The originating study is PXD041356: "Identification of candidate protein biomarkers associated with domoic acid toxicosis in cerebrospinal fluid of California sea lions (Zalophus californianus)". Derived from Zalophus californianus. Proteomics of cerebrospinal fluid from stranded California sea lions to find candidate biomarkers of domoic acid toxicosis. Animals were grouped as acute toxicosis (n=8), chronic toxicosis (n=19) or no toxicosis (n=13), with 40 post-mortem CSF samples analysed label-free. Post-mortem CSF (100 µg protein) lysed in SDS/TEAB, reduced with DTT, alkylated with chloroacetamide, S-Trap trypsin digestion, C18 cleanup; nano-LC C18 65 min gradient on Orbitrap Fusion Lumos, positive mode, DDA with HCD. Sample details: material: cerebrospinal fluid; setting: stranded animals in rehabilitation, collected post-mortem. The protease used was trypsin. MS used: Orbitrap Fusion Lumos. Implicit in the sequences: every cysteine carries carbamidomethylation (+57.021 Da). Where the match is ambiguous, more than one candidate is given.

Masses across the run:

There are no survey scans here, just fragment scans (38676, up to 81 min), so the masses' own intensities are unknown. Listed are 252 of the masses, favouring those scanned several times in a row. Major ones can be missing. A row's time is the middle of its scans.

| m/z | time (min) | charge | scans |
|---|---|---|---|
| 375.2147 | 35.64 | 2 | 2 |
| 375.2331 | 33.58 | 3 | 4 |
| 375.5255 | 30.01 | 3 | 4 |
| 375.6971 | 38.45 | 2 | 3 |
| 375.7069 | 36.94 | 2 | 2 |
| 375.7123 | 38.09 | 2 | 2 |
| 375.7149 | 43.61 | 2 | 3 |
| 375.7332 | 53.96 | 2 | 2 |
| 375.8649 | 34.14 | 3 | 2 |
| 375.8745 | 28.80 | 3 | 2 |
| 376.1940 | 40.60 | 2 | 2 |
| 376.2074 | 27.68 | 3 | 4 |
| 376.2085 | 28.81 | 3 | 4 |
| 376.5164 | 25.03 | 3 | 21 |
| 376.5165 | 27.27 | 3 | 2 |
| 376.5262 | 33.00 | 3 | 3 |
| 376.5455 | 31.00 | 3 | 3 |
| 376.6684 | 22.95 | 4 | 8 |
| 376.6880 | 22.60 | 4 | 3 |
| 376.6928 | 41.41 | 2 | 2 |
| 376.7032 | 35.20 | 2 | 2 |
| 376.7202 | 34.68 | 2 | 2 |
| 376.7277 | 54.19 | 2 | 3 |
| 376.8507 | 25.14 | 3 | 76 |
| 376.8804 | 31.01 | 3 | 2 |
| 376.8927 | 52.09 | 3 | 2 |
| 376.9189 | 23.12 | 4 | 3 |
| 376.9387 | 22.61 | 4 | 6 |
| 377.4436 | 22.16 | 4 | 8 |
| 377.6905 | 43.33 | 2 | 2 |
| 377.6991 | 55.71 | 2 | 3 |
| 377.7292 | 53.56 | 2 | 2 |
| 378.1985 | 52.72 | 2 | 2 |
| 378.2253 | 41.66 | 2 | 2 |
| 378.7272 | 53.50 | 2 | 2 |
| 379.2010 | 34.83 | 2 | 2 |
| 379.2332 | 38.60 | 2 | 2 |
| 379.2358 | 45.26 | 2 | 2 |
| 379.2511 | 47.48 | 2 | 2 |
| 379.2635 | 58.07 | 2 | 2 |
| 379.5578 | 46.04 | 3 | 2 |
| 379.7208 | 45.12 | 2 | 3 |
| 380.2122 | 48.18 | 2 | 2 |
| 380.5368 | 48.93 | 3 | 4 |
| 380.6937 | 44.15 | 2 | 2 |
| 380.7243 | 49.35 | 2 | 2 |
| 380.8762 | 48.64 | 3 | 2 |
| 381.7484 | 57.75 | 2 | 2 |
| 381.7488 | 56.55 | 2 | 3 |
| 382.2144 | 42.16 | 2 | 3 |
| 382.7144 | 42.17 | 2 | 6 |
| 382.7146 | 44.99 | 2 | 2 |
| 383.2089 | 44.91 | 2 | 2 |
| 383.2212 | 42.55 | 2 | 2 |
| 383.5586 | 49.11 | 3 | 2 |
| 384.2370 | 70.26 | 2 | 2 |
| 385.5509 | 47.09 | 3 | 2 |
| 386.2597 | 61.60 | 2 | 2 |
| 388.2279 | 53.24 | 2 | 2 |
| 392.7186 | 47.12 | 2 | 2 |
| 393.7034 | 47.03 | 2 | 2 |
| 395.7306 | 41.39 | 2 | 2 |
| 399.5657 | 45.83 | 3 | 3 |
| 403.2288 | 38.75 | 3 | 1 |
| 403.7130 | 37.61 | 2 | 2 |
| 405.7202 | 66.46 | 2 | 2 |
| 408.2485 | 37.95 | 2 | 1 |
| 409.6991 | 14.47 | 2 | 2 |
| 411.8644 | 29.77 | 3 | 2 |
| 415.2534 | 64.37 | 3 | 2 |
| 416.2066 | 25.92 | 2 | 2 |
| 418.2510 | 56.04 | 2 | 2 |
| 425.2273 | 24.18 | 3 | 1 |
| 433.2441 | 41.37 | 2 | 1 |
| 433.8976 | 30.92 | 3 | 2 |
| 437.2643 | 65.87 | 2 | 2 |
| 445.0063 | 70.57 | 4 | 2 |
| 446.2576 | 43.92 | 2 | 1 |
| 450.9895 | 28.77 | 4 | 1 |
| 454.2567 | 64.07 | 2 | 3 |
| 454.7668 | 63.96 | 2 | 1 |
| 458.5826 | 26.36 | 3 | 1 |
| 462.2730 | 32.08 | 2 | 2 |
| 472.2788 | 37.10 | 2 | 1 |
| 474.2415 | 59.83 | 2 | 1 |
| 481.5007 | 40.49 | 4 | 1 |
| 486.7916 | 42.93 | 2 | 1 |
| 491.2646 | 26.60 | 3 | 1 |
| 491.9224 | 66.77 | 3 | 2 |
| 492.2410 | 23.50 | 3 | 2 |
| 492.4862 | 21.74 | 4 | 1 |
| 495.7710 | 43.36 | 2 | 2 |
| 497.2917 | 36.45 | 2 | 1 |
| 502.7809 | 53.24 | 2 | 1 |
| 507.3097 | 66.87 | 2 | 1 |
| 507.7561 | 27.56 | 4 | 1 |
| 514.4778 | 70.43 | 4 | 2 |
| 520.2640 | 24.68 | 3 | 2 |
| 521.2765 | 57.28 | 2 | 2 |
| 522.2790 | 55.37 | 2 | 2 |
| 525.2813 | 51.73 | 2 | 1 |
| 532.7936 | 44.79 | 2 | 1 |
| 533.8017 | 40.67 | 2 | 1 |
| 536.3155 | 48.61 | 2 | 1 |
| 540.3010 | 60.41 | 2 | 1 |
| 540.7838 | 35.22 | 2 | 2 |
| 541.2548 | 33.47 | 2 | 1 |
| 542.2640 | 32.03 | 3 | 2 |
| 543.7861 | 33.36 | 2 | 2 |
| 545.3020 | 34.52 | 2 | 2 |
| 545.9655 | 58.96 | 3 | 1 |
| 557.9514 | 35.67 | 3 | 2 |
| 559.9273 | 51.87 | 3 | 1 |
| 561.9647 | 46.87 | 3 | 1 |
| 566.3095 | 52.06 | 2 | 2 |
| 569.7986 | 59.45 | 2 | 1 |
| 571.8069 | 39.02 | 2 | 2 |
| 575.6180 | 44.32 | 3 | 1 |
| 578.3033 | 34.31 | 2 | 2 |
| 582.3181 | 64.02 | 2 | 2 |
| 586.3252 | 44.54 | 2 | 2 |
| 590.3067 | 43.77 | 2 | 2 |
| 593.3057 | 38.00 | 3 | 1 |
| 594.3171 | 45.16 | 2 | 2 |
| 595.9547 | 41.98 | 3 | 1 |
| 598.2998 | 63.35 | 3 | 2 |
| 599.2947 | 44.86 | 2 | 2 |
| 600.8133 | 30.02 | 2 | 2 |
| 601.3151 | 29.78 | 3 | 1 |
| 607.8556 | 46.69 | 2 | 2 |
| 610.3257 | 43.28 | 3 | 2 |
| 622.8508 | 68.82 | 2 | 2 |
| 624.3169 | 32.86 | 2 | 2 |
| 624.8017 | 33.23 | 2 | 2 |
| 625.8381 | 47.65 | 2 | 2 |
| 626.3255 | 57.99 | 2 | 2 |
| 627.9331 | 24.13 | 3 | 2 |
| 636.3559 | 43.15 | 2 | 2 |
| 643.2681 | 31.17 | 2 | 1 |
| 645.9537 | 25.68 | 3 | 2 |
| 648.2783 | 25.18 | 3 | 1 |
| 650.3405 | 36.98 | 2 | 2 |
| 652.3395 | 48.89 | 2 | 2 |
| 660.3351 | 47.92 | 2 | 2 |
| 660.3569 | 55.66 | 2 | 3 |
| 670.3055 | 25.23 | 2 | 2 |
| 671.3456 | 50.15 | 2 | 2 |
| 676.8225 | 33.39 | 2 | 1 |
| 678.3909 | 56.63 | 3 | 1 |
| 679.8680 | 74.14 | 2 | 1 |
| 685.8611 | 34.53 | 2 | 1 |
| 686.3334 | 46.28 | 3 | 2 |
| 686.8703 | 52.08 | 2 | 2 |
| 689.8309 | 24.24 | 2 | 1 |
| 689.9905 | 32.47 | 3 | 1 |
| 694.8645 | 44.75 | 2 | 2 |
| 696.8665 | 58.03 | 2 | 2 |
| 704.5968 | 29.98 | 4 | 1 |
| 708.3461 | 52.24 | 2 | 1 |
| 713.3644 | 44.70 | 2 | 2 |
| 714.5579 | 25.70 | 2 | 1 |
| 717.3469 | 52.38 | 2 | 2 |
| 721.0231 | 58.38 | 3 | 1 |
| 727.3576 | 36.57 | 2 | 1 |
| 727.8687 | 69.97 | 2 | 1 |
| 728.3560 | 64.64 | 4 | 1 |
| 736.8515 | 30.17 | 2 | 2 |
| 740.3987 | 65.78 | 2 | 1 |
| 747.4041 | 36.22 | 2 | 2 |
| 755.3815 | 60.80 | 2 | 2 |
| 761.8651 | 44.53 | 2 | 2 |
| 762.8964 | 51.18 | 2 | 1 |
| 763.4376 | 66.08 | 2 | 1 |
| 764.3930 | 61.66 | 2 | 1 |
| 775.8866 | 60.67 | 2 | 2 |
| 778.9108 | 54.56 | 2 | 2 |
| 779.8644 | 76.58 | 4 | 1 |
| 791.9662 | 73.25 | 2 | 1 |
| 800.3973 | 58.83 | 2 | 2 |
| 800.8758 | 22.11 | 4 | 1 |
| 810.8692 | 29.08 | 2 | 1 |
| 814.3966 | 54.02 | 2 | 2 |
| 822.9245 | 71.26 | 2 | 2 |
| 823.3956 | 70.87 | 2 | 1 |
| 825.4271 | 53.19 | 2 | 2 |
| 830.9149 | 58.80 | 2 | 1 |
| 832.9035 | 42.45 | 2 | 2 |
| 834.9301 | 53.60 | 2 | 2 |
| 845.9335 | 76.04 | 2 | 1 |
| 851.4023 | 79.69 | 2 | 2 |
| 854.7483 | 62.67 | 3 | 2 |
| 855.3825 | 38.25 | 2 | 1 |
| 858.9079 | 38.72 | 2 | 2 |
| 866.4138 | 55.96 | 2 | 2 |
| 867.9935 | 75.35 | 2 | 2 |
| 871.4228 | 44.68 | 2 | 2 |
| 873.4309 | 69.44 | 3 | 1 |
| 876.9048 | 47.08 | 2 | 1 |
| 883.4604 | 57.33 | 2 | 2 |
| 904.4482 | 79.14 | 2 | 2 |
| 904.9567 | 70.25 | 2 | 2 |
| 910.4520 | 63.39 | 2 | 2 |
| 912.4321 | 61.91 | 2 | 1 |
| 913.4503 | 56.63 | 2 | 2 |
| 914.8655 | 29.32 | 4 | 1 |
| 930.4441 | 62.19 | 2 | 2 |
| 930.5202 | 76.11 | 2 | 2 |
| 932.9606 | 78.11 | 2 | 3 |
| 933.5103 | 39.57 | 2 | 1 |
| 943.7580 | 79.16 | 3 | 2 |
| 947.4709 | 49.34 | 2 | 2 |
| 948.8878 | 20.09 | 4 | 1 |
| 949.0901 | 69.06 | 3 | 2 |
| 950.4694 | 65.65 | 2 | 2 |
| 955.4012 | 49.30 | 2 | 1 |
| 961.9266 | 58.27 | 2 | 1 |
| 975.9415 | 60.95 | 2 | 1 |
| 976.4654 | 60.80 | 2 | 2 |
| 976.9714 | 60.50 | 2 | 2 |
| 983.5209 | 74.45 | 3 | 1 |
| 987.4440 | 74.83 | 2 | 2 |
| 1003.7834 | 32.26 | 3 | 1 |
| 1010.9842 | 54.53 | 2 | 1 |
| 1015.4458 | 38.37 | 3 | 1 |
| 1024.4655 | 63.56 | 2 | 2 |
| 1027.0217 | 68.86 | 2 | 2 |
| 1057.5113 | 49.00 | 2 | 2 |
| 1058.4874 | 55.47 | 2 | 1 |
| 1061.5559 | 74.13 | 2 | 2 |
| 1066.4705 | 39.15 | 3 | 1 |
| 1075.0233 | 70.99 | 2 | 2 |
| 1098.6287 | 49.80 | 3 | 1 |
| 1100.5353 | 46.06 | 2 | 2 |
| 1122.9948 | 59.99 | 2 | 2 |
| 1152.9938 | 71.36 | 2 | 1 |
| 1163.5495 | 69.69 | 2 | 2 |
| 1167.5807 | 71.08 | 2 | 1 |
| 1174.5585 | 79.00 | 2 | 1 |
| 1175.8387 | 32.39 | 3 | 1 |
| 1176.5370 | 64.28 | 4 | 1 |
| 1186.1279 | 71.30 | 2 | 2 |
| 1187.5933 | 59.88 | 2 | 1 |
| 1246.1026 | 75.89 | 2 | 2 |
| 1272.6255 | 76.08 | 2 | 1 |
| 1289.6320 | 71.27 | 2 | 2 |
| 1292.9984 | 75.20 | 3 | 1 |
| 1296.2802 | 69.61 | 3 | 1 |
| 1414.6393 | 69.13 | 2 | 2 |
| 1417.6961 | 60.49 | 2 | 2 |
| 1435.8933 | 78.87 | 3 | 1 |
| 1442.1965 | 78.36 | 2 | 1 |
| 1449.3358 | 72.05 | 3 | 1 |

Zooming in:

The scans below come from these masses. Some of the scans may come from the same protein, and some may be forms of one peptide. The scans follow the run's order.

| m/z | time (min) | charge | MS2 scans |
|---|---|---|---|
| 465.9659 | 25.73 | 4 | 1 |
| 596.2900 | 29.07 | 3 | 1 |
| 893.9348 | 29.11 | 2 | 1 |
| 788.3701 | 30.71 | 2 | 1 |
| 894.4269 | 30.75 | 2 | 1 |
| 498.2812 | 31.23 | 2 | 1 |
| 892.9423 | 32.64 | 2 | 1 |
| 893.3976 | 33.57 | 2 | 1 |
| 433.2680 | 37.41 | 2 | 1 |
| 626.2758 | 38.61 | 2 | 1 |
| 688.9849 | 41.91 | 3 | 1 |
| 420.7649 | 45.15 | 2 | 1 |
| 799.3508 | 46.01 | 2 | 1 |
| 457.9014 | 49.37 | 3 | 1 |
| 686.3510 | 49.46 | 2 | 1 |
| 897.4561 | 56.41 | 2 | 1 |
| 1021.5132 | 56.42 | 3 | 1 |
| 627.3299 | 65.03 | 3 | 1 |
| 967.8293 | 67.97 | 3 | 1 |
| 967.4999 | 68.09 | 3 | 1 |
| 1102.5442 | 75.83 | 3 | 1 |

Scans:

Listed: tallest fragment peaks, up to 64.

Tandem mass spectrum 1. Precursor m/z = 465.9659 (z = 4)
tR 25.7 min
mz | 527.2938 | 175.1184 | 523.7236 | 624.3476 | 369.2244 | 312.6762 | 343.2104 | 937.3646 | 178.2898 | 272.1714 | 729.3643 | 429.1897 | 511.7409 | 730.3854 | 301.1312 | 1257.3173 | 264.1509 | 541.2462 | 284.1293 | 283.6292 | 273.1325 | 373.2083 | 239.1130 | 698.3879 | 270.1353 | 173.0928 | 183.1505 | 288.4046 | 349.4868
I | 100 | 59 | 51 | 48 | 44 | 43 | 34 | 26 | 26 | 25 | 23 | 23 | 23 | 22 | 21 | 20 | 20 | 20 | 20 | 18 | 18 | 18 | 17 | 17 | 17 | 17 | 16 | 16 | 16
Match: THQHLCCHYPPSPAR, 0.90
Ions assigned:
| m/z | ion |
|---|---|
| 175.1184 | y1 |
| 343.2104 | y3 |
| 527.2938 | y5 |
| 264.1509 | y5^2 |
| 624.3476 | y6 |
| 312.6762 | y6^2 |
| 239.1130 | b2 |
| 937.3646 | b7 |
| 273.1325 | int. HY-CO |
| 301.1312 | int. HY |

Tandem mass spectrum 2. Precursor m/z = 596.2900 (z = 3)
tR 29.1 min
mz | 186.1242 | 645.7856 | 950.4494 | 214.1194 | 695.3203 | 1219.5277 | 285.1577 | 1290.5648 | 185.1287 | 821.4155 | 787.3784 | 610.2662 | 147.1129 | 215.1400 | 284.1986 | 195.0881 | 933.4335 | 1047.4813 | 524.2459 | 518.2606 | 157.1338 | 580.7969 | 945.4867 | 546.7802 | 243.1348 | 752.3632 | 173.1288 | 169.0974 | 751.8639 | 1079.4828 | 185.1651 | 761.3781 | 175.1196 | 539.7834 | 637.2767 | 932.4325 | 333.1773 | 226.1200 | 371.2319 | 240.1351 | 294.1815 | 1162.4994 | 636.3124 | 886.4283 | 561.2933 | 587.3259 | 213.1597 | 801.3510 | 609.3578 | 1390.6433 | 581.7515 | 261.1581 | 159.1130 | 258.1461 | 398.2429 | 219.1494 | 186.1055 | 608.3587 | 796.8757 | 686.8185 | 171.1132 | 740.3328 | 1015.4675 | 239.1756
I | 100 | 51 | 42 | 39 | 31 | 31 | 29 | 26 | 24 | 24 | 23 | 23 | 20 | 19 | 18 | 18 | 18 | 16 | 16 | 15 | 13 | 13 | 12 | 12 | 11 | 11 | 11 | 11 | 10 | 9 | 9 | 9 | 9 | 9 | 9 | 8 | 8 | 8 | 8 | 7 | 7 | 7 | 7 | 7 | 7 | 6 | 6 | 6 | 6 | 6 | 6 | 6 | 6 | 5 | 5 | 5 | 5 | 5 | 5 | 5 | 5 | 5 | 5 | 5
Match: NVALVAGDNGDDKGQGEK, 0.99
Ions assigned:
| m/z | ion |
|---|---|
| 147.1129 | y1 |
| 333.1773 | y3 |
| 518.2606 | y5 |
| 761.3781 | y7 |
| 933.4335 | y9 |
| 1047.4813 | y10 |
| 524.2459 | y10^2 |
| 1162.4994 | y11 |
| 581.7515 | y11^2 |
| 1219.5277 | y12 |
| 610.2662 | y12^2 |
| 1290.5648 | y13 |
| 645.7856 | y13^2 |
| 695.3203 | y14^2 |
| 751.8639 | y15^2 |
| 787.3784 | y16^2 |
| 214.1194 | b2 |
| 285.1577 | b3 |
| 398.2429 | b4 |
| 258.1461 | y2-H2O |
| 637.2767 | y13-NH3^2 |
| 186.1242 | a2 |
| 157.1338 | int. AL-CO |
| 171.1132 | int. VA |
| 185.1287 | int. AL |
| 185.1651 | int. LV-CO |
| 213.1597 | int. LV |
| 284.1986 | int. VAL |
| 752.3632 | y15^2 iso1 |

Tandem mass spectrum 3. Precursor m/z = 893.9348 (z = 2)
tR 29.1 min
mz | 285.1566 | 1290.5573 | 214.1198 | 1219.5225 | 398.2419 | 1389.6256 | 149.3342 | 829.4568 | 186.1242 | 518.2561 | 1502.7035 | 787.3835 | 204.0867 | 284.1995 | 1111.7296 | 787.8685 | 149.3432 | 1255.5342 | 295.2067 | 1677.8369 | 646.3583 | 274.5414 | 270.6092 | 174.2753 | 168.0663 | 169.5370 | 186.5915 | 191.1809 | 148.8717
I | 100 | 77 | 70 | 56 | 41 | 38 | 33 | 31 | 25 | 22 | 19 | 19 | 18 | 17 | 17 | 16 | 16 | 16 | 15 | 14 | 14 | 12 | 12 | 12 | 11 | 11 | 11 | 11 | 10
The same neutral mass as scan 2, at another charge and at about the same time. The peaks in common include that scan's b2, b3, b4, y5, y12, y13 and y16^2.
Match: NVALVAGDNGDDKGQGEK, 0.90
Ions assigned:
| m/z | ion |
|---|---|
| 518.2561 | y5 |
| 646.3583 | y6 |
| 1219.5225 | y12 |
| 1290.5573 | y13 |
| 1389.6256 | y14 |
| 1502.7035 | y15 |
| 787.3835 | y16^2 |
| 214.1198 | b2 |
| 285.1566 | b3 |
| 398.2419 | b4 |
| 186.1242 | a2 |
| 284.1995 | int. VAL |

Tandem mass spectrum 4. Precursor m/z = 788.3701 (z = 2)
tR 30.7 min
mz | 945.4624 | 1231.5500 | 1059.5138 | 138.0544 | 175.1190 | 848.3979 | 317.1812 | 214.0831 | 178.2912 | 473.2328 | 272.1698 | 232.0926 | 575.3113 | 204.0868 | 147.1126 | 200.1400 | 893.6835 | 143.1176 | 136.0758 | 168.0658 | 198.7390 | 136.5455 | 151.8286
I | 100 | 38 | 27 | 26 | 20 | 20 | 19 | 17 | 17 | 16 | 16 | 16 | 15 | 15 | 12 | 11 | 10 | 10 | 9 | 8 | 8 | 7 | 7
Match: SSGIGDNPGSETTTPR, 0.99
Ions assigned:
| m/z | ion |
|---|---|
| 175.1190 | y1 |
| 272.1698 | y2 |
| 575.3113 | y5 |
| 848.3979 | y8 |
| 945.4624 | y9 |
| 473.2328 | y9^2 |
| 1059.5138 | y10 |
| 1231.5500 | y12 |
| 232.0926 | b3 |
| 214.0831 | b3-H2O |

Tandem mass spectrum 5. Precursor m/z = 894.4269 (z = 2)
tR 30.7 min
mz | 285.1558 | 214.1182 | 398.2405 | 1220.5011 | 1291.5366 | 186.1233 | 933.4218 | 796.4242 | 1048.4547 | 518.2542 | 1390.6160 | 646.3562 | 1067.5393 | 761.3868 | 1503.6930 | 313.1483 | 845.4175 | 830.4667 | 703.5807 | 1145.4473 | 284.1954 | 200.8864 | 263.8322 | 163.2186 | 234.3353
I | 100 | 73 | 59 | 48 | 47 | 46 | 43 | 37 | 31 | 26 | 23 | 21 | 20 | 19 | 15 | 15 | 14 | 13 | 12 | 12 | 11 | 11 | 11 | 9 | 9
Relative to scan 3, this peptide measures about 0.98 Da heavier. Recurring here: that scan's b2, b3, b4, y5 and y6. Moved by the same mass: that scan's y12 to 1220.5011, y13 to 1291.5366, y14 to 1390.6160, y15 to 1503.6930.
Match: NVALVAGDN[Deamidated]GDDKGQGEK, 0.99
Ions assigned:
| m/z | ion |
|---|---|
| 518.2542 | y5 |
| 646.3562 | y6 |
| 761.3868 | y7 |
| 933.4218 | y9 |
| 1048.4547 | y10 |
| 1220.5011 | y12 |
| 1291.5366 | y13 |
| 1390.6160 | y14 |
| 1503.6930 | y15 |
| 214.1182 | b2 |
| 285.1558 | b3 |
| 398.2405 | b4 |
| 186.1233 | a2 |
| 284.1954 | int. VAL |

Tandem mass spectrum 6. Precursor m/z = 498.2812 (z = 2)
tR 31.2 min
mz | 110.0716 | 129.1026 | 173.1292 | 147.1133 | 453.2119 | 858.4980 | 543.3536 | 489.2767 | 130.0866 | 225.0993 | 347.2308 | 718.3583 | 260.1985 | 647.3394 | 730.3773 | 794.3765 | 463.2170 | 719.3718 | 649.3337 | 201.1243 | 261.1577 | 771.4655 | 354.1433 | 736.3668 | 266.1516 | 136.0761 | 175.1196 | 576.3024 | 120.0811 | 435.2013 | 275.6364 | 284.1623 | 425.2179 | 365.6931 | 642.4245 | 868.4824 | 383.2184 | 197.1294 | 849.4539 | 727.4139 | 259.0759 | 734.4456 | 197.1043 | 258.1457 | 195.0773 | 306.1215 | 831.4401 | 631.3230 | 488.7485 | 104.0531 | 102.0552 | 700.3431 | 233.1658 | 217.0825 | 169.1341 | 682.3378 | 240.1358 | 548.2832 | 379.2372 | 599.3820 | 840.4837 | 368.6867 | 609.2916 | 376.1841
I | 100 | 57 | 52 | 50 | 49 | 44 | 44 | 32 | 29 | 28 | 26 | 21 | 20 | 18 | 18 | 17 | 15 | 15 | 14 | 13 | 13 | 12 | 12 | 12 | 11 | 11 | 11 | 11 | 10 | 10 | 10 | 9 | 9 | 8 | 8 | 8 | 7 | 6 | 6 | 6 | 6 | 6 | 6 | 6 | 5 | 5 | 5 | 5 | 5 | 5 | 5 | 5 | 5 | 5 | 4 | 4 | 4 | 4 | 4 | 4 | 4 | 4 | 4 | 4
Match: no peptide assigned

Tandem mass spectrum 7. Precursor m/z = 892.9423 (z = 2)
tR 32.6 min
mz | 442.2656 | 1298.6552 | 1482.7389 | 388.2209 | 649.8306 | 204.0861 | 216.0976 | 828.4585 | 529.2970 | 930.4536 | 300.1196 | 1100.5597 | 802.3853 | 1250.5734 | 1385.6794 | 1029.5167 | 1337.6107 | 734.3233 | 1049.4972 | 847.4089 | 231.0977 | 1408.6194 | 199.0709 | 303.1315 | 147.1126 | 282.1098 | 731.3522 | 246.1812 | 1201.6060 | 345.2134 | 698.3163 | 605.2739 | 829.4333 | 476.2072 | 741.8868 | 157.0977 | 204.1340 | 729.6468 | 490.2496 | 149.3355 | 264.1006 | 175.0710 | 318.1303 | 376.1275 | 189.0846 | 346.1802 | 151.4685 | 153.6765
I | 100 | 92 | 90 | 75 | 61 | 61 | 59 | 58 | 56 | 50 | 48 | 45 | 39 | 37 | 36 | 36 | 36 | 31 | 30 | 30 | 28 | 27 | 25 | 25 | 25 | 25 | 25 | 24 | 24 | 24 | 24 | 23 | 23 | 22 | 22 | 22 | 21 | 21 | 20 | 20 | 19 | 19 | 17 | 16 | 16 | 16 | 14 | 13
Match: SSQPSPTAVQASDSPPTK, 0.99
Ions assigned:
| m/z | ion |
|---|---|
| 147.1126 | y1 |
| 345.2134 | y3 |
| 442.2656 | y4 |
| 529.2970 | y5 |
| 731.3522 | y7 |
| 802.3853 | y8 |
| 930.4536 | y9 |
| 1029.5167 | y10 |
| 1100.5597 | y11 |
| 1201.6060 | y12 |
| 1298.6552 | y13 |
| 649.8306 | y13^2 |
| 1385.6794 | y14 |
| 1482.7389 | y15 |
| 175.0710 | b2 |
| 303.1315 | b3 |
| 216.0976 | int. SQ |
| 282.1098 | int. DSP-H2O |
| 300.1196 | int. DSP |
Probable co-eluting peptide: ESTESSNTTIEDEDVK (2+), giving y2 246.1812, b3 318.1303, y4 490.2496, y5 605.2739, y6 734.3233, y9 1049.4972, y11 1250.5734, y12 1337.6107

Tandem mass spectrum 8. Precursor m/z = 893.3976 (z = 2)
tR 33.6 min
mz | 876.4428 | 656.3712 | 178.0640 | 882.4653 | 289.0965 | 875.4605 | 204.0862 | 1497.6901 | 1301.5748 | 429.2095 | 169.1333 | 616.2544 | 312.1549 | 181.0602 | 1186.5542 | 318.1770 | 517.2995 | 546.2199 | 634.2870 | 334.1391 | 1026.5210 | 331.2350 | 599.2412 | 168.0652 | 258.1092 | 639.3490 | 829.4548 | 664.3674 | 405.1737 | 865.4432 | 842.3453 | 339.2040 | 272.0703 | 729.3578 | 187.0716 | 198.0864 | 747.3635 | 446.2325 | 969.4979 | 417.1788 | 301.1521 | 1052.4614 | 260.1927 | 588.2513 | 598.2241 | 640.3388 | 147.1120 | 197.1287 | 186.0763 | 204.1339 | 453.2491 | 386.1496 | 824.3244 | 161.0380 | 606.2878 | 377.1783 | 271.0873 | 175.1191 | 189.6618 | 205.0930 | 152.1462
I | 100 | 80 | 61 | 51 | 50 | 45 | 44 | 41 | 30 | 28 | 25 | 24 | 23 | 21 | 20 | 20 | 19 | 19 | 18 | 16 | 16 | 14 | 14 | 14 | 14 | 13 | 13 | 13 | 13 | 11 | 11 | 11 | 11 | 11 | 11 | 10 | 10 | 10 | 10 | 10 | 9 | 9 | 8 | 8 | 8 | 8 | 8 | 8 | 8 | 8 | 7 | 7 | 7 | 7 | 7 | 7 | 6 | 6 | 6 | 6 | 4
Match: CQPVDCGSPEPIQNGK, 0.99
Ions assigned:
| m/z | ion |
|---|---|
| 147.1120 | y1 |
| 204.1339 | y2 |
| 318.1770 | y3 |
| 446.2325 | y4 |
| 656.3712 | y6 |
| 882.4653 | y8 |
| 969.4979 | y9 |
| 1026.5210 | y10 |
| 1186.5542 | y11 |
| 1301.5748 | y12 |
| 1497.6901 | y14 |
| 289.0965 | b2 |
| 386.1496 | b3 |
| 301.1521 | y3-NH3 |
| 429.2095 | y4-NH3 |
| 639.3490 | y6-NH3 |
| 865.4432 | y8-NH3 |
| 271.0873 | b2-H2O |
| 272.0703 | b2-NH3 |
| 312.1549 | int. PVD |
| 339.2040 | int. PIQ |

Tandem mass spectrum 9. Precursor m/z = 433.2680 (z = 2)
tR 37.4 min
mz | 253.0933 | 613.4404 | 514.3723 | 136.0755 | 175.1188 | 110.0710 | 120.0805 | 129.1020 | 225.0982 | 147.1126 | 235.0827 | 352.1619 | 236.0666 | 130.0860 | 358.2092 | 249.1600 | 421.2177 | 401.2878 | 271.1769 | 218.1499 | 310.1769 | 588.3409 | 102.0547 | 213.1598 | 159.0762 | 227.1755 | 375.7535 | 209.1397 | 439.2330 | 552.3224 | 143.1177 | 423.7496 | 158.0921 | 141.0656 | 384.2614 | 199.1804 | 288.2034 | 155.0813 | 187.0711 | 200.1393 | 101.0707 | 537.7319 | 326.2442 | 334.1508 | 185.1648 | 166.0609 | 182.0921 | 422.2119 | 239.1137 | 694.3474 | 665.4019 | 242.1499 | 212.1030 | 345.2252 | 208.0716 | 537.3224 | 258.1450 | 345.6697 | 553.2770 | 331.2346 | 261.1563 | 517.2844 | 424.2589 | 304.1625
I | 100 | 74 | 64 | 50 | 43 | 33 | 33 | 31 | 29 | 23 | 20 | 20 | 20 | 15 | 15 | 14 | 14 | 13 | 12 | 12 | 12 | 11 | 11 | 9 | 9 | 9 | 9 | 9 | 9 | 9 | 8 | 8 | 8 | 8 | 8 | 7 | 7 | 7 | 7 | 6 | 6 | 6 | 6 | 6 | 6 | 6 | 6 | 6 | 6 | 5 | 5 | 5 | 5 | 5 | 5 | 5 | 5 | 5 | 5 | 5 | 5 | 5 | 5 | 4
Match: DHVILLR, 0.99
Ions assigned:
| m/z | ion |
|---|---|
| 175.1188 | y1 |
| 288.2034 | y2 |
| 401.2878 | y3 |
| 514.3723 | y4 |
| 613.4404 | y5 |
| 375.7535 | y6^2 |
| 253.0933 | b2 |
| 352.1619 | b3 |
| 158.0921 | y1-NH3 |
| 271.1769 | y2-NH3 |
| 384.2614 | y3-NH3 |
| 235.0827 | b2-H2O |
| 334.1508 | b3-H2O |
| 225.0982 | a2 |
| 424.2589 | parent-H2O^2 |
| 185.1648 | int. VI-CO |
| 199.1804 | int. IL-CO |
| 213.1598 | int. VI |
| 227.1755 | int. IL |
| 326.2442 | int. VIL |
| 110.0710 | immonium H |

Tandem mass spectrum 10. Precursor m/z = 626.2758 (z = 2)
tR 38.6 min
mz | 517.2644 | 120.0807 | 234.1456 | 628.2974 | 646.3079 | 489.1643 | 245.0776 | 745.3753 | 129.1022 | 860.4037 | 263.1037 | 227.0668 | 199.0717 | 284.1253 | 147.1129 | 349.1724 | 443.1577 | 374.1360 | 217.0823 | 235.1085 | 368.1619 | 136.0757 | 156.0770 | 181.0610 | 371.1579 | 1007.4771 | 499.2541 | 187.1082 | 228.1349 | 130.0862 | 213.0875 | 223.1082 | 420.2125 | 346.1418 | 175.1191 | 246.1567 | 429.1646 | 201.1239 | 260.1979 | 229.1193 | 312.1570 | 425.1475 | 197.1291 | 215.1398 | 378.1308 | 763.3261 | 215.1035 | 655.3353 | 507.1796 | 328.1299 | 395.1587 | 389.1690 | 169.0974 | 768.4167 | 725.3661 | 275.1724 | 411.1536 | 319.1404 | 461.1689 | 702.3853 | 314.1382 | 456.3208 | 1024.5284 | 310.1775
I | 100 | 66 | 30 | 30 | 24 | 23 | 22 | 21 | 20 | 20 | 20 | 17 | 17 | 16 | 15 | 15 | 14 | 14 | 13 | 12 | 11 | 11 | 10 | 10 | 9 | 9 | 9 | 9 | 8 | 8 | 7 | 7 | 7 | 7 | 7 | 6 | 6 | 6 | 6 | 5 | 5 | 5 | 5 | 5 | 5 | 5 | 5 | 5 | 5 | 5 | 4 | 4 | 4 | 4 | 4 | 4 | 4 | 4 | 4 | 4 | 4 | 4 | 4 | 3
Match: EDFDVEPADSK, 0.99
Ions assigned:
| m/z | ion |
|---|---|
| 147.1129 | y1 |
| 234.1456 | y2 |
| 349.1724 | y3 |
| 420.2125 | y4 |
| 517.2644 | y5 |
| 646.3079 | y6 |
| 745.3753 | y7 |
| 860.4037 | y8 |
| 1007.4771 | y9 |
| 245.0776 | b2 |
| 507.1796 | b4 |
| 129.1022 | y1-H2O |
| 130.0862 | y1-NH3 |
| 499.2541 | y5-H2O |
| 628.2974 | y6-H2O |
| 227.0668 | b2-H2O |
| 374.1360 | b3-H2O |
| 489.1643 | b4-H2O |
| 217.0823 | a2 |
| 169.0974 | int. PA |
| 187.1082 | int. DV-CO |
| 201.1239 | int. VE-CO |
| 215.1035 | int. DV |
| 229.1193 | int. VE |
| 235.1085 | int. DF-CO |
| 263.1037 | int. DF |
| 284.1253 | int. PAD |
| 371.1579 | int. PADS |
| 378.1308 | int. DFD |
| 120.0807 | immonium F |

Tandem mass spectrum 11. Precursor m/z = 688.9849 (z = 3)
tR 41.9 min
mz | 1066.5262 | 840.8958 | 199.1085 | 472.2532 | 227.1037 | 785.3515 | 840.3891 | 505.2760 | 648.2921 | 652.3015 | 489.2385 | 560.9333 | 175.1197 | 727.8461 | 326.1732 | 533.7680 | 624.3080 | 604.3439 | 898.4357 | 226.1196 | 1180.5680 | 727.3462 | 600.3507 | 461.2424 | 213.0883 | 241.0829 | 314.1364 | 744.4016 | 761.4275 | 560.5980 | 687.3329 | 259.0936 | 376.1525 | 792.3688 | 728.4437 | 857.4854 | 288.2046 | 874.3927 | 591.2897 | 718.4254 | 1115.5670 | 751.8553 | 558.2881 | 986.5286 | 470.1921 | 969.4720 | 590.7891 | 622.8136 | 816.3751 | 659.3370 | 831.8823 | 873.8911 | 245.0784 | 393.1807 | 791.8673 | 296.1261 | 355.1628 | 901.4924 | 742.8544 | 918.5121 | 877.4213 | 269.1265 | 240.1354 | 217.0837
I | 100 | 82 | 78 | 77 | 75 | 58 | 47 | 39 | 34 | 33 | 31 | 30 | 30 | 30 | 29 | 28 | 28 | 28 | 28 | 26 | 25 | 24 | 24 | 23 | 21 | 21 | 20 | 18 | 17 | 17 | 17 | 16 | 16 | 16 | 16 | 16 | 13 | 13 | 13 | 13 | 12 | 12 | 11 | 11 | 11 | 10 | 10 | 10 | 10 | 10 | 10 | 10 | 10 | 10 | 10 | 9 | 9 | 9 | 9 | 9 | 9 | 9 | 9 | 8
Match: SAPEPESWNPALHCQQGR via the M+1 peak, 0.99
Ions assigned:
| m/z | ion |
|---|---|
| 175.1197 | y1 |
| 648.2921 | y5 |
| 785.3515 | y6 |
| 393.1807 | y6^2 |
| 898.4357 | y7 |
| 969.4720 | y8 |
| 1066.5262 | y9 |
| 533.7680 | y9^2 |
| 1180.5680 | y10 |
| 590.7891 | y10^2 |
| 727.3462 | y12^2 |
| 791.8673 | y13^2 |
| 840.3891 | y14^2 |
| 831.8823 | y14-NH3^2 |
| 296.1261 | int. PES-H2O |
| 314.1364 | int. PES |
| 591.2897 | y10^2 iso1 |
| 727.8461 | y12^2 iso1 |
| 792.3688 | y13^2 iso1 |
| 840.8958 | y14^2 iso1 |

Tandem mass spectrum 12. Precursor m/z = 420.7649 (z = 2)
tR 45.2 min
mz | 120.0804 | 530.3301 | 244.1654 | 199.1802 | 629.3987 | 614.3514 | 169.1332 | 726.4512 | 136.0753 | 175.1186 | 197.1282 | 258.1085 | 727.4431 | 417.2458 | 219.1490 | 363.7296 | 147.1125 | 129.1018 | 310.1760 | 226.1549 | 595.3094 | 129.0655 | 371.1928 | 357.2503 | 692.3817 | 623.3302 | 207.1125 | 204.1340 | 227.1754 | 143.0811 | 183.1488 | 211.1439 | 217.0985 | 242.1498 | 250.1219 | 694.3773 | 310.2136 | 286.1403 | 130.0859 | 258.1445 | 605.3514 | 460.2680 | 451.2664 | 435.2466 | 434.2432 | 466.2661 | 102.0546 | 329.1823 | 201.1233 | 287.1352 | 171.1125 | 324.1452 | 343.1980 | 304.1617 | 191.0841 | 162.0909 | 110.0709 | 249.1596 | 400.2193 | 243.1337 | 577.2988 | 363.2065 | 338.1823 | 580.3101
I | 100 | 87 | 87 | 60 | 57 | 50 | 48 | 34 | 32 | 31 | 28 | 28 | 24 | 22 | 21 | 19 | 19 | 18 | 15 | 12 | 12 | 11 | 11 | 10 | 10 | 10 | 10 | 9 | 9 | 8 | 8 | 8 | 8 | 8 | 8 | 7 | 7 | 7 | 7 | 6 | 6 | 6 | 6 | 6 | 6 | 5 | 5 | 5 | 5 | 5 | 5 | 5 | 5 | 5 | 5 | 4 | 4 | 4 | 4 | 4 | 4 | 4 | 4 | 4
Match: LLGAELPK, 0.99
Ions assigned:
| m/z | ion |
|---|---|
| 147.1125 | y1 |
| 244.1654 | y2 |
| 357.2503 | y3 |
| 614.3514 | y6 |
| 227.1754 | b2 |
| 129.1018 | y1-H2O |
| 130.0859 | y1-NH3 |
| 226.1549 | y2-H2O |
| 466.2661 | b5-H2O |
| 199.1802 | a2 |
| 242.1498 | int. LGA |
| 258.1085 | int. GAE |
| 371.1928 | int. LGAE |
| 102.0546 | immonium E |
Probable co-eluting peptide: IPVIIER (2+), giving y1 175.1186, b2 211.1439, y2 304.1617, b3 310.2136, y3 417.2458, y4 530.3301, y5 629.3987, y6 726.4512

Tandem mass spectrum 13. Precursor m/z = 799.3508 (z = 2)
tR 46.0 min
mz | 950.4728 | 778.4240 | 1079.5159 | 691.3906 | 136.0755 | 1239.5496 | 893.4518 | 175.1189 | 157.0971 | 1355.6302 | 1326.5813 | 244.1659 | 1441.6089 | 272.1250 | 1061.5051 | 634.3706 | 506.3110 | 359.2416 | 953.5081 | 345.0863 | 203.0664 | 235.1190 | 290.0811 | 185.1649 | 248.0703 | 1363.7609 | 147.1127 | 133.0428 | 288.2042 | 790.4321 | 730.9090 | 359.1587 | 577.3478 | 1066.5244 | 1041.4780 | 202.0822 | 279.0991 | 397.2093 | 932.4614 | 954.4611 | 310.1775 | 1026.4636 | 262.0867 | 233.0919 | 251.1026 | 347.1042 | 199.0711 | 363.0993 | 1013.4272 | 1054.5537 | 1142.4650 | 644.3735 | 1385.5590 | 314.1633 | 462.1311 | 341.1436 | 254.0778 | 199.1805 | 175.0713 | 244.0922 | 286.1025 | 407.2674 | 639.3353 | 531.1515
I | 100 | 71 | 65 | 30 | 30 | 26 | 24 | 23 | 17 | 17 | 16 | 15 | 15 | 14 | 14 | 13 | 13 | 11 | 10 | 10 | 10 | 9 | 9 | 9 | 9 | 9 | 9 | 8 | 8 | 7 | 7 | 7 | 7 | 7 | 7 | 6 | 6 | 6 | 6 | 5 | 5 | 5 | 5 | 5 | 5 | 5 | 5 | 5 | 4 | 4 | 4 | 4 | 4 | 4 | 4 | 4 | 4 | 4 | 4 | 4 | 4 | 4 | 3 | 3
Match: GVDSCEGDSGGAFALR, 0.99
Ions assigned:
| m/z | ion |
|---|---|
| 175.1189 | y1 |
| 288.2042 | y2 |
| 359.2416 | y3 |
| 506.3110 | y4 |
| 577.3478 | y5 |
| 634.3706 | y6 |
| 691.3906 | y7 |
| 778.4240 | y8 |
| 893.4518 | y9 |
| 950.4728 | y10 |
| 1079.5159 | y11 |
| 1239.5496 | y12 |
| 1326.5813 | y13 |
| 1441.6089 | y14 |
| 157.0971 | b2 |
| 272.1250 | b3 |
| 359.1587 | b4 |
| 932.4614 | y10-H2O |
| 1061.5051 | y11-H2O |
| 341.1436 | b4-H2O |
| 175.0713 | int. DS-CO |
| 202.0822 | int. SGG |
| 203.0664 | int. DS |
| 248.0703 | int. SC |
| 262.0867 | int. CE-CO |
| 290.0811 | int. CE |
| 345.0863 | int. DSC-H2O |
| 347.1042 | int. CEG |
| 363.0993 | int. DSC |
| 462.1311 | int. CEGD |
| 133.0428 | immonium C(cam) |

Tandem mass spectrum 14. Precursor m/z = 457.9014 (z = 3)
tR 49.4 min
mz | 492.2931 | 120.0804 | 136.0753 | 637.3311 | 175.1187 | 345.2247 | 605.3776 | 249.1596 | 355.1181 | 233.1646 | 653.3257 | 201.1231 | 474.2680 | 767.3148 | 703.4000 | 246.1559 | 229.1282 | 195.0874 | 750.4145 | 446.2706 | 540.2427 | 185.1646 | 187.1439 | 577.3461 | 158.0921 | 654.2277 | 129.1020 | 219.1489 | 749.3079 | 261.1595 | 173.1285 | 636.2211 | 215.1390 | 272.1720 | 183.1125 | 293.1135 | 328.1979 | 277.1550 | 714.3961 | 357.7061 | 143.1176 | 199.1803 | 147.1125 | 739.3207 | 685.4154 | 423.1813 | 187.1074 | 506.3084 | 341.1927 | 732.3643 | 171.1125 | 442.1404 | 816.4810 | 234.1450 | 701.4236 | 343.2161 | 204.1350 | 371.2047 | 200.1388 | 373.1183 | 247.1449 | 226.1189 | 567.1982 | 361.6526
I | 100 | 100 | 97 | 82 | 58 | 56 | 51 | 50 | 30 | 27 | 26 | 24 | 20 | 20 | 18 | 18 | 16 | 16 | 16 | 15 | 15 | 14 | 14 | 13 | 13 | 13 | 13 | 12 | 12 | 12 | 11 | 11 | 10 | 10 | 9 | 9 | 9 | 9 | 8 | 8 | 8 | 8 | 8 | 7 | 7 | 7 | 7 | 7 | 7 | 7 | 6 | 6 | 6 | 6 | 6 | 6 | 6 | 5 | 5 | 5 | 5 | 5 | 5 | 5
Match: GHCPDSLLFVAR, 0.99
Ions assigned:
| m/z | ion |
|---|---|
| 175.1187 | y1 |
| 246.1559 | y2 |
| 345.2247 | y3 |
| 492.2931 | y4 |
| 605.3776 | y5 |
| 195.0874 | b2 |
| 355.1181 | b3 |
| 567.1982 | b5 |
| 654.2277 | b6 |
| 767.3148 | b7 |
| 158.0921 | y1-NH3 |
| 229.1282 | y2-NH3 |
| 328.1979 | y3-NH3 |
| 636.2211 | b6-H2O |
| 749.3079 | b7-H2O |
| 739.3207 | a7 |
| 143.1176 | int. VA-CO |
| 171.1125 | int. VA |
| 173.1285 | int. SL-CO |
| 183.1125 | int. SL-H2O |
| 201.1231 | int. SL |
| 219.1489 | int. FV-CO |
| 233.1646 | int. LF-CO |
| 247.1449 | int. FV |
| 261.1595 | int. LF |
| 373.1183 | int. CPD |
| 120.0804 | immonium F |

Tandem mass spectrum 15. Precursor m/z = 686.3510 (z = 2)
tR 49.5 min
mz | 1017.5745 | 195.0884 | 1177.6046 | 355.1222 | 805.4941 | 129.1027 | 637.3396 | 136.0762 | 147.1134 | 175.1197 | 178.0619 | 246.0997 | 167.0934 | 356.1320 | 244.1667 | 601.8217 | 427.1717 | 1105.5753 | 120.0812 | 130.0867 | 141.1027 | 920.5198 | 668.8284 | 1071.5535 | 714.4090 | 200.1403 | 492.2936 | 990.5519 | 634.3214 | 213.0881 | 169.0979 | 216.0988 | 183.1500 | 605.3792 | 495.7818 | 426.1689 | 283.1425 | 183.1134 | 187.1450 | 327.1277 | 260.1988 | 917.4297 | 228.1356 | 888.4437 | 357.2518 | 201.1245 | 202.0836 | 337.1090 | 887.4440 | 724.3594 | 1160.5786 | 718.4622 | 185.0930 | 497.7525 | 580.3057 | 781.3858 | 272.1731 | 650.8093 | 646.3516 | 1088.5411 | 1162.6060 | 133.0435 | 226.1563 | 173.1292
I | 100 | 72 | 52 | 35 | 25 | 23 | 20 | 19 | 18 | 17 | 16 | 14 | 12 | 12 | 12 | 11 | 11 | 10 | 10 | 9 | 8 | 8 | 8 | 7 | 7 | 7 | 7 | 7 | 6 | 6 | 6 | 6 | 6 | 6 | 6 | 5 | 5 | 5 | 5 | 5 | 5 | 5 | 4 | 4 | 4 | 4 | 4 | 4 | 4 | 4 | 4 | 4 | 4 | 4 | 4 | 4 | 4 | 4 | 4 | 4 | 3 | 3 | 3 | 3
Same neutral mass as scan 14, at another charge and at about the same time. Recurring here: that scan's b2, b3, y1, y4 and y5.
Match: GHCPDSLLFVAR, 0.99
Ions assigned:
| m/z | ion |
|---|---|
| 175.1197 | y1 |
| 492.2936 | y4 |
| 605.3792 | y5 |
| 718.4622 | y6 |
| 805.4941 | y7 |
| 920.5198 | y8 |
| 1017.5745 | y9 |
| 1177.6046 | y10 |
| 195.0884 | b2 |
| 355.1222 | b3 |
| 1160.5786 | y10-NH3 |
| 580.3057 | y10-H2O^2 |
| 337.1090 | b3-H2O |
| 167.0934 | a2 |
| 327.1277 | a3 |
| 173.1292 | int. SL-CO |
| 183.1134 | int. SL-H2O |
| 185.0930 | int. PD-CO |
| 201.1245 | int. SL |
| 213.0881 | int. PD |
| 120.0812 | immonium F |
| 133.0435 | immonium C(cam) |

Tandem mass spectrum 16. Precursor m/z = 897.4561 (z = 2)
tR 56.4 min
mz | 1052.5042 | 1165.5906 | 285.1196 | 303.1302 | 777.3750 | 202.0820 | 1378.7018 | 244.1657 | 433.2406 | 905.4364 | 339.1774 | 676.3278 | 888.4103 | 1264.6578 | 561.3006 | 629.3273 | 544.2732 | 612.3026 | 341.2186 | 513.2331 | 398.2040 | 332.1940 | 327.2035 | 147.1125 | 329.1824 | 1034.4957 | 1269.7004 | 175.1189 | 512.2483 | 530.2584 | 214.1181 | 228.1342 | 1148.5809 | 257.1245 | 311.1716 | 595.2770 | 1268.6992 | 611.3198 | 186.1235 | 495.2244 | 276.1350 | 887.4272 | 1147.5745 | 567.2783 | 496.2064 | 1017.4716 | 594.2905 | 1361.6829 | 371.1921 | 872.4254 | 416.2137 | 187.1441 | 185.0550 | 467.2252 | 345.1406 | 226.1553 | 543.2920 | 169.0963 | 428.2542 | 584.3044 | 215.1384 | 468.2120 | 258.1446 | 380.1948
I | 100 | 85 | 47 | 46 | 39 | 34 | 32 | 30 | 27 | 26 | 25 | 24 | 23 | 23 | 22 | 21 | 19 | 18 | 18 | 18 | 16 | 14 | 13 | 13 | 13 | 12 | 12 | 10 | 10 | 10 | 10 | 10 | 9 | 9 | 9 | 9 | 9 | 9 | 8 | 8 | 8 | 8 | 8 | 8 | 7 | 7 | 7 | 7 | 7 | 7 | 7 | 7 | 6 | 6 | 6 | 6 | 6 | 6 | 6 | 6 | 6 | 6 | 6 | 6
Match: SNTLNVIFQTDQTGQK, 0.99
Ions assigned:
| m/z | ion |
|---|---|
| 147.1125 | y1 |
| 332.1940 | y3 |
| 433.2406 | y4 |
| 561.3006 | y5 |
| 676.3278 | y6 |
| 777.3750 | y7 |
| 905.4364 | y8 |
| 1052.5042 | y9 |
| 1165.5906 | y10 |
| 1264.6578 | y11 |
| 1378.7018 | y12 |
| 202.0820 | b2 |
| 303.1302 | b3 |
| 416.2137 | b4 |
| 530.2584 | b5 |
| 629.3273 | b6 |
| 1361.6829 | b12 |
| 258.1446 | y2-NH3 |
| 543.2920 | y5-H2O |
| 544.2732 | y5-NH3 |
| 887.4272 | y8-H2O |
| 888.4103 | y8-NH3 |
| 1034.4957 | y9-H2O |
| 1147.5745 | y10-H2O |
| 185.0550 | b2-NH3 |
| 285.1196 | b3-H2O |
| 398.2040 | b4-H2O |
| 512.2483 | b5-H2O |
| 513.2331 | b5-NH3 |
| 611.3198 | b6-H2O |
| 612.3026 | b6-NH3 |
| 186.1235 | int. NV-CO |
| 187.1441 | int. TL-CO |
| 214.1181 | int. NV |
| 215.1384 | int. TL |
| 228.1342 | int. LN |
| 276.1350 | int. FQ |
| 311.1716 | int. NTL-H2O |
| 327.2035 | int. LNV |
| 329.1824 | int. NTL |
| 345.1406 | int. QTD |
| 428.2542 | int. TLNV |
| 1148.5809 | y10-H2O iso1 |

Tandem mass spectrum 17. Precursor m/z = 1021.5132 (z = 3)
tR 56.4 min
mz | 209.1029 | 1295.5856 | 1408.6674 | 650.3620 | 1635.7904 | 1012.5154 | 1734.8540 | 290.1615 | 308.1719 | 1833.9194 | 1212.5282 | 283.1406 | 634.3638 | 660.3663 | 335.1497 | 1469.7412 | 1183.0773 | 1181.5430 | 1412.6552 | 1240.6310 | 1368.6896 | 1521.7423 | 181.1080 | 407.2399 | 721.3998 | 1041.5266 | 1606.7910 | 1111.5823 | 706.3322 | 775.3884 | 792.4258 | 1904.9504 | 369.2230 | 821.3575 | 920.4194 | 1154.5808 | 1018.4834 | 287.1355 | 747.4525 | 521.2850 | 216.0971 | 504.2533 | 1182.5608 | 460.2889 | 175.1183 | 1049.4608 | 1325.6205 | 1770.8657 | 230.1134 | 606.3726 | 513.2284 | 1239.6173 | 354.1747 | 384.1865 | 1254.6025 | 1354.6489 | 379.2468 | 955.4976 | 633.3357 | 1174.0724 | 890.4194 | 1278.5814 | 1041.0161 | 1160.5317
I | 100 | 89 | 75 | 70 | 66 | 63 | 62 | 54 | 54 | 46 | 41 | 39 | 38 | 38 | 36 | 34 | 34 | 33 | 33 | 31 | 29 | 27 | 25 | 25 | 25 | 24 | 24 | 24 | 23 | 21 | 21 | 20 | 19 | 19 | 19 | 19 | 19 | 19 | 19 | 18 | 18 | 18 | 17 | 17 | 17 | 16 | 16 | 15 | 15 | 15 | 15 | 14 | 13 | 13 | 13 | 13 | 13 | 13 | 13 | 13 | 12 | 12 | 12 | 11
Match: APGQTELGPEPLTYHTQEVGYAAPPSPPR via the M+2 peak, 0.99
Ions assigned:
| m/z | ion |
|---|---|
| 175.1183 | y1 |
| 369.2230 | y3 |
| 650.3620 | y6 |
| 721.3998 | y7 |
| 792.4258 | y8 |
| 955.4976 | y9 |
| 1012.5154 | y10 |
| 1111.5823 | y11 |
| 1240.6310 | y12 |
| 1368.6896 | y13 |
| 1469.7412 | y14 |
| 1606.7910 | y15 |
| 1041.0161 | y19^2 |
| 354.1747 | b4 |
| 1254.6025 | b24^2 |
| 633.3357 | y6-NH3 |
| 1174.0724 | y22-NH3^2 |
| 283.1406 | int. PGQ |
| 287.1355 | int. GQT |
| 384.1865 | int. PGQT |
| 513.2284 | int. PGQTE |
| 1041.5266 | y19^2 iso1 |

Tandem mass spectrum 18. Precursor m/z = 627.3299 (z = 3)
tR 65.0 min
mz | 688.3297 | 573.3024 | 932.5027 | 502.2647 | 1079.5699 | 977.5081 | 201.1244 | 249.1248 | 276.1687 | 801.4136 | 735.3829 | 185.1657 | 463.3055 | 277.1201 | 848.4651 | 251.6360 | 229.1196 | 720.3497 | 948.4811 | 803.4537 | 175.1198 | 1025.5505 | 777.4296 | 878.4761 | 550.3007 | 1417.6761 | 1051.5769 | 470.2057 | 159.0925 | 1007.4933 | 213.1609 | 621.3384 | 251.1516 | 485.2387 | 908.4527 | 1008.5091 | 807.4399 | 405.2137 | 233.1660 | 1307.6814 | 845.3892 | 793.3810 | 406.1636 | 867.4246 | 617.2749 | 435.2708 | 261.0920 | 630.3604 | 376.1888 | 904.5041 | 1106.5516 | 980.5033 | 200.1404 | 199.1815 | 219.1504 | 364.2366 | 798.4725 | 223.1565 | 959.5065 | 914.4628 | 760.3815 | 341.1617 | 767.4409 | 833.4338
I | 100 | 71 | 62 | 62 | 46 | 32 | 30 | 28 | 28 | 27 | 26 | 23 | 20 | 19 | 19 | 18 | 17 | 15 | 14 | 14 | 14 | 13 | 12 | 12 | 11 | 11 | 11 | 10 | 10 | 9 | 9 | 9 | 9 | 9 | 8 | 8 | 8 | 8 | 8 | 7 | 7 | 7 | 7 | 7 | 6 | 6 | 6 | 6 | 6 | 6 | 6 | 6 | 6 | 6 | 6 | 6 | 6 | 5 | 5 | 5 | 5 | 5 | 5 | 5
Match: VIIHPGWEFLDAPETR, 0.99
Ions assigned:
| m/z | ion |
|---|---|
| 175.1198 | y1 |
| 276.1687 | y2 |
| 405.2137 | y3 |
| 502.2647 | y4 |
| 251.6360 | y4^2 |
| 573.3024 | y5 |
| 688.3297 | y6 |
| 801.4136 | y7 |
| 948.4811 | y8 |
| 1417.6761 | y12 |
| 213.1609 | b2 |
| 463.3055 | b4 |
| 803.4537 | b7 |
| 932.5027 | b8 |
| 1079.5699 | b9 |
| 1307.6814 | b11 |
| 485.2387 | y4-NH3 |
| 185.1657 | a2 |
| 904.5041 | a8 |
| 1051.5769 | a9 |
| 201.1244 | int. LD-CO |
| 223.1565 | int. IH-CO |
| 229.1196 | int. LD |
| 249.1248 | int. EF-CO |
| 251.1516 | int. IH |
| 277.1201 | int. EF |
| 341.1617 | int. PGW |
| 364.2366 | int. IIH |
| 376.1888 | int. FLD |
| 470.2057 | int. PGWE |
| 617.2749 | int. PGWEF |
| 159.0925 | immonium W |

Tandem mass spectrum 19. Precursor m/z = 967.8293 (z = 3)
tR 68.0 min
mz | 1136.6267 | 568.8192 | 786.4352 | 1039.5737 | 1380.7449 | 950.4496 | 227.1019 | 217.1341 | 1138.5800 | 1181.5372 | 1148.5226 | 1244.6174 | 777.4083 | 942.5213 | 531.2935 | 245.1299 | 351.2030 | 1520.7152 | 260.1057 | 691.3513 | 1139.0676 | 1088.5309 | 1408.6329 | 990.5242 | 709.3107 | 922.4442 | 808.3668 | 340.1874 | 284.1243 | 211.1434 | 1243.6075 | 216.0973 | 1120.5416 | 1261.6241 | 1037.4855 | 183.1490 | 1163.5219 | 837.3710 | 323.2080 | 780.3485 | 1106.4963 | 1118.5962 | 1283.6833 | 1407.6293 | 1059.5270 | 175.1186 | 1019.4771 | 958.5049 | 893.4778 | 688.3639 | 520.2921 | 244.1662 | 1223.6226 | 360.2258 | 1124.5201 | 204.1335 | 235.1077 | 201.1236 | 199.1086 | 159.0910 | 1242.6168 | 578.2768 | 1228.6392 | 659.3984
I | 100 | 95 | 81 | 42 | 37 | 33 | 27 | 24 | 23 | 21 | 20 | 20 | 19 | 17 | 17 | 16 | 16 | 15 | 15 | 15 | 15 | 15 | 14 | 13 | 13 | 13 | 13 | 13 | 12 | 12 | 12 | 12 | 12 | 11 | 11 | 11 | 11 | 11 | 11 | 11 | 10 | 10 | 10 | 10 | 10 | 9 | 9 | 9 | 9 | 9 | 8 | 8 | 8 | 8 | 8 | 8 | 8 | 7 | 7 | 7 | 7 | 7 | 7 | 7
Match: VCPSHQAGISSGPELPFPPGVPTLDNVK via the M+1 peak, 0.99
Ions assigned:
| m/z | ion |
|---|---|
| 360.2258 | y3 |
| 786.4352 | y7 |
| 942.5213 | y9 |
| 1039.5737 | y10 |
| 520.2921 | y10^2 |
| 1136.6267 | y11 |
| 568.8192 | y11^2 |
| 1283.6833 | y12 |
| 1380.7449 | y13 |
| 260.1057 | b2 |
| 709.3107 | b6 |
| 780.3485 | b7 |
| 837.3710 | b8 |
| 950.4496 | b9 |
| 1037.4855 | b10 |
| 1124.5201 | b11 |
| 1181.5372 | b12 |
| 1407.6293 | b14 |
| 1520.7152 | b15 |
| 1019.4771 | b10-H2O |
| 1106.4963 | b11-H2O |
| 1163.5219 | b12-H2O |
| 922.4442 | b18-H2O^2 |
| 183.1490 | int. LP-CO |
| 199.1086 | int. PT |
| 201.1236 | int. IS |
| 211.1434 | int. LP |
| 217.1341 | int. PF-CO |
| 227.1019 | int. PE |
| 245.1299 | int. PF |
| 284.1243 | int. GPE |
| 340.1874 | int. PEL |
| 351.2030 | int. PPGV |
| 1408.6329 | b14 iso1 |

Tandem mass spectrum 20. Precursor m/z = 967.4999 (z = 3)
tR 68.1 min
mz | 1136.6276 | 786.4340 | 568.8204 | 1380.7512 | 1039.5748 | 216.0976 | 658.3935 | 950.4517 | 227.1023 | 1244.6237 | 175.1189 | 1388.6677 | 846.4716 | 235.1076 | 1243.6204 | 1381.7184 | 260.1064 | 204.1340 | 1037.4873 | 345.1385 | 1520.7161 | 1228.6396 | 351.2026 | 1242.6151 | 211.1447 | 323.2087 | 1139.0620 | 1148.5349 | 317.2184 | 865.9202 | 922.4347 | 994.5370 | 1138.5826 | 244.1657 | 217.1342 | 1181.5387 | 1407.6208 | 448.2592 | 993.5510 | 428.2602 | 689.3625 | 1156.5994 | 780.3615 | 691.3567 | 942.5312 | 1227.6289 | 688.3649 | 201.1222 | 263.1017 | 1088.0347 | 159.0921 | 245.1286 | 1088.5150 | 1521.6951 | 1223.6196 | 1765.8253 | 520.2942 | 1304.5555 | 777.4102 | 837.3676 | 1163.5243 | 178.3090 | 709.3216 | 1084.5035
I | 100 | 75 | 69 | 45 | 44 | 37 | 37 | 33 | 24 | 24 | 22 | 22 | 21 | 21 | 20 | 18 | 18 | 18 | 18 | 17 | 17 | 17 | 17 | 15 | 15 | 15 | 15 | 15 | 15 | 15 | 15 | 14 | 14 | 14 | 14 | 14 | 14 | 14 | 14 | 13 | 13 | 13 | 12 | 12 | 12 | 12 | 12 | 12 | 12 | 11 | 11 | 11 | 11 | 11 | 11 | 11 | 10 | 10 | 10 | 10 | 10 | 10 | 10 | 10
Match: VCPSHQAGISSGPELPFPPGVPTLDNVK, 0.90
Ions assigned:
| m/z | ion |
|---|---|
| 786.4340 | y7 |
| 942.5312 | y9 |
| 1039.5748 | y10 |
| 520.2942 | y10^2 |
| 1136.6276 | y11 |
| 568.8204 | y11^2 |
| 1380.7512 | y13 |
| 260.1064 | b2 |
| 837.3676 | b8 |
| 950.4517 | b9 |
| 1037.4873 | b10 |
| 1181.5387 | b12 |
| 1407.6208 | b14 |
| 1520.7161 | b15 |
| 1163.5243 | b12-H2O |
| 922.4347 | b18-H2O^2 |
| 201.1222 | int. IS |
| 211.1447 | int. LP |
| 217.1342 | int. PF-CO |
| 227.1023 | int. PE |
| 245.1286 | int. PF |
| 351.2026 | int. PPGV |
| 448.2592 | int. PPGVP |

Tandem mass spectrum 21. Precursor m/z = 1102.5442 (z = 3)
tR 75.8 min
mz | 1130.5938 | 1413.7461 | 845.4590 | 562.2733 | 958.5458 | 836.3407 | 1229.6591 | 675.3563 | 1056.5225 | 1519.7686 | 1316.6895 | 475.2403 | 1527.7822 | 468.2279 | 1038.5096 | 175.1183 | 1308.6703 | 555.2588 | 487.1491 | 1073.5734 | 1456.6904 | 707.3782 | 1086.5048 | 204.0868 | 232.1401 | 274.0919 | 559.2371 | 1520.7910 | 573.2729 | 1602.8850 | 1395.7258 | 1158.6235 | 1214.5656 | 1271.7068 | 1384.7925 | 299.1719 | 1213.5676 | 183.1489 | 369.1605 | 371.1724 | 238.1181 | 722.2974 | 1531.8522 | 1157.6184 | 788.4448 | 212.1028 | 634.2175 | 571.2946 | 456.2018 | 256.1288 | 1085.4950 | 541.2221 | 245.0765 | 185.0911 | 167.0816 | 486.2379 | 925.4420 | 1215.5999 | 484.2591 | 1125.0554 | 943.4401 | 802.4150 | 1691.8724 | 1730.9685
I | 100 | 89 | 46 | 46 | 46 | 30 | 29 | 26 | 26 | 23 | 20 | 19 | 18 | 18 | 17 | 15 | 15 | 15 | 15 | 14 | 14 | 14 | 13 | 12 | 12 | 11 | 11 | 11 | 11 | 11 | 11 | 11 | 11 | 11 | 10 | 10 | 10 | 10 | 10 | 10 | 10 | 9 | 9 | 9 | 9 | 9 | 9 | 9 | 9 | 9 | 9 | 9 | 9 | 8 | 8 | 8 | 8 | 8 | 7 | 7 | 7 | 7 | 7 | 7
Match: MGPTVSPICLPGTSSEYNPSVGDLGLISGWGR via the M+1 peak, 0.99
Ions assigned:
| m/z | ion |
|---|---|
| 175.1183 | y1 |
| 232.1401 | y2 |
| 475.2403 | y4 |
| 562.2733 | y5 |
| 675.3563 | y6 |
| 788.4448 | y7 |
| 845.4590 | y8 |
| 958.5458 | y9 |
| 1073.5734 | y10 |
| 1130.5938 | y11 |
| 1229.6591 | y12 |
| 1316.6895 | y13 |
| 1413.7461 | y14 |
| 707.3782 | y14^2 |
| 1527.7822 | y15 |
| 1125.0554 | y22^2 |
| 486.2379 | b5 |
| 573.2729 | b6 |
| 943.4401 | b9 |
| 1056.5225 | b10 |
| 1395.7258 | y14-H2O |
| 369.1605 | b4-H2O |
| 468.2279 | b5-H2O |
| 555.2588 | b6-H2O |
| 1038.5096 | b10-H2O |
| 167.0816 | int. SP-H2O |
| 185.0911 | int. SP |
| 212.1028 | int. NP |
| 238.1181 | int. GPT-H2O |
| 256.1288 | int. GPT |
| 371.1724 | int. PIC |
| 484.2591 | int. PICL |
| 559.2371 | int. PGTSSE |

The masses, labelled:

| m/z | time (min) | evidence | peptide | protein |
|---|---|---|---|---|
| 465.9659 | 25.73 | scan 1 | THQHLCCHYPPSPAR | ECM1 |
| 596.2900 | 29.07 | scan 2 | NVALVAGDNGDDKGQGEK | ECM1 |
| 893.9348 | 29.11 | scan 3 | NVALVAGDNGDDKGQGEK | ECM1 |
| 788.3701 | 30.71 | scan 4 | SSGIGDNPGSETTTPR | LRBA |
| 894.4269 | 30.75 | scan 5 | NVALVAGDN[Deamidated]GDDKGQGEK | ECM1 |
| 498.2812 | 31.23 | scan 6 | not assigned | - |
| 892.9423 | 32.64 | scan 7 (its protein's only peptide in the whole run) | SSQPSPTAVQASDSPPTK | MAP7D1 (rests on one peptide) |
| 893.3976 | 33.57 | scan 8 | CQPVDCGSPEPIQNGK | C1S |
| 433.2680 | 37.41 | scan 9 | DHVILLR | C1S |
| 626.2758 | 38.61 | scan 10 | EDFDVEPADSK | C1S |
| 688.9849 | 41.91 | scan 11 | SAPEPESWNPALHCQQGR via the M+1 peak | ECM1 |
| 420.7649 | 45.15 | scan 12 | LLGAELPK | C1S |
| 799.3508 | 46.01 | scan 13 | GVDSCEGDSGGAFALR | C1S |
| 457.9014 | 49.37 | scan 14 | GHCPDSLLFVAR | C1S |
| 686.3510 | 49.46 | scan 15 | GHCPDSLLFVAR | C1S |
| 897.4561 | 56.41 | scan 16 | SNTLNVIFQTDQTGQK | C1S |
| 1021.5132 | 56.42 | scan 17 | APGQTELGPEPLTYHTQEVGYAAPPSPPR via the M+2 peak | ECM1 |
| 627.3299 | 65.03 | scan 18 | VIIHPGWEFLDAPETR | C1S |
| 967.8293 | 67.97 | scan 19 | VCPSHQAGISSGPELPFPPGVPTLDNVK via the M+1 peak | ECM1 |
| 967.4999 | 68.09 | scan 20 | VCPSHQAGISSGPELPFPPGVPTLDNVK | ECM1 |
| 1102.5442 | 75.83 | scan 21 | MGPTVSPICLPGTSSEYNPSVGDLGLISGWGR via the M+1 peak | C1S |

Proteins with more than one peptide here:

- Scans 1, 2, 3, 5, 11, 17, 19 and 20: 5 peptides of Extracellular matrix protein 1 (ECM1, A0A6J2FGA4). These scans cover residues 27-55, 141-158, 286-313, 381-395 and 509-526 of its 543 residues.
- Scans 8, 9, 10, 12, 13, 14, 15, 16, 18 and 21: 9 peptides of Complement C1s subcomponent (C1S, A0A6J2D5Z7). These scans cover residues 227-249, 271-286, 360-375, 419-426, 514-529, 547-578, 583-589 and 630-645 of its 695 residues.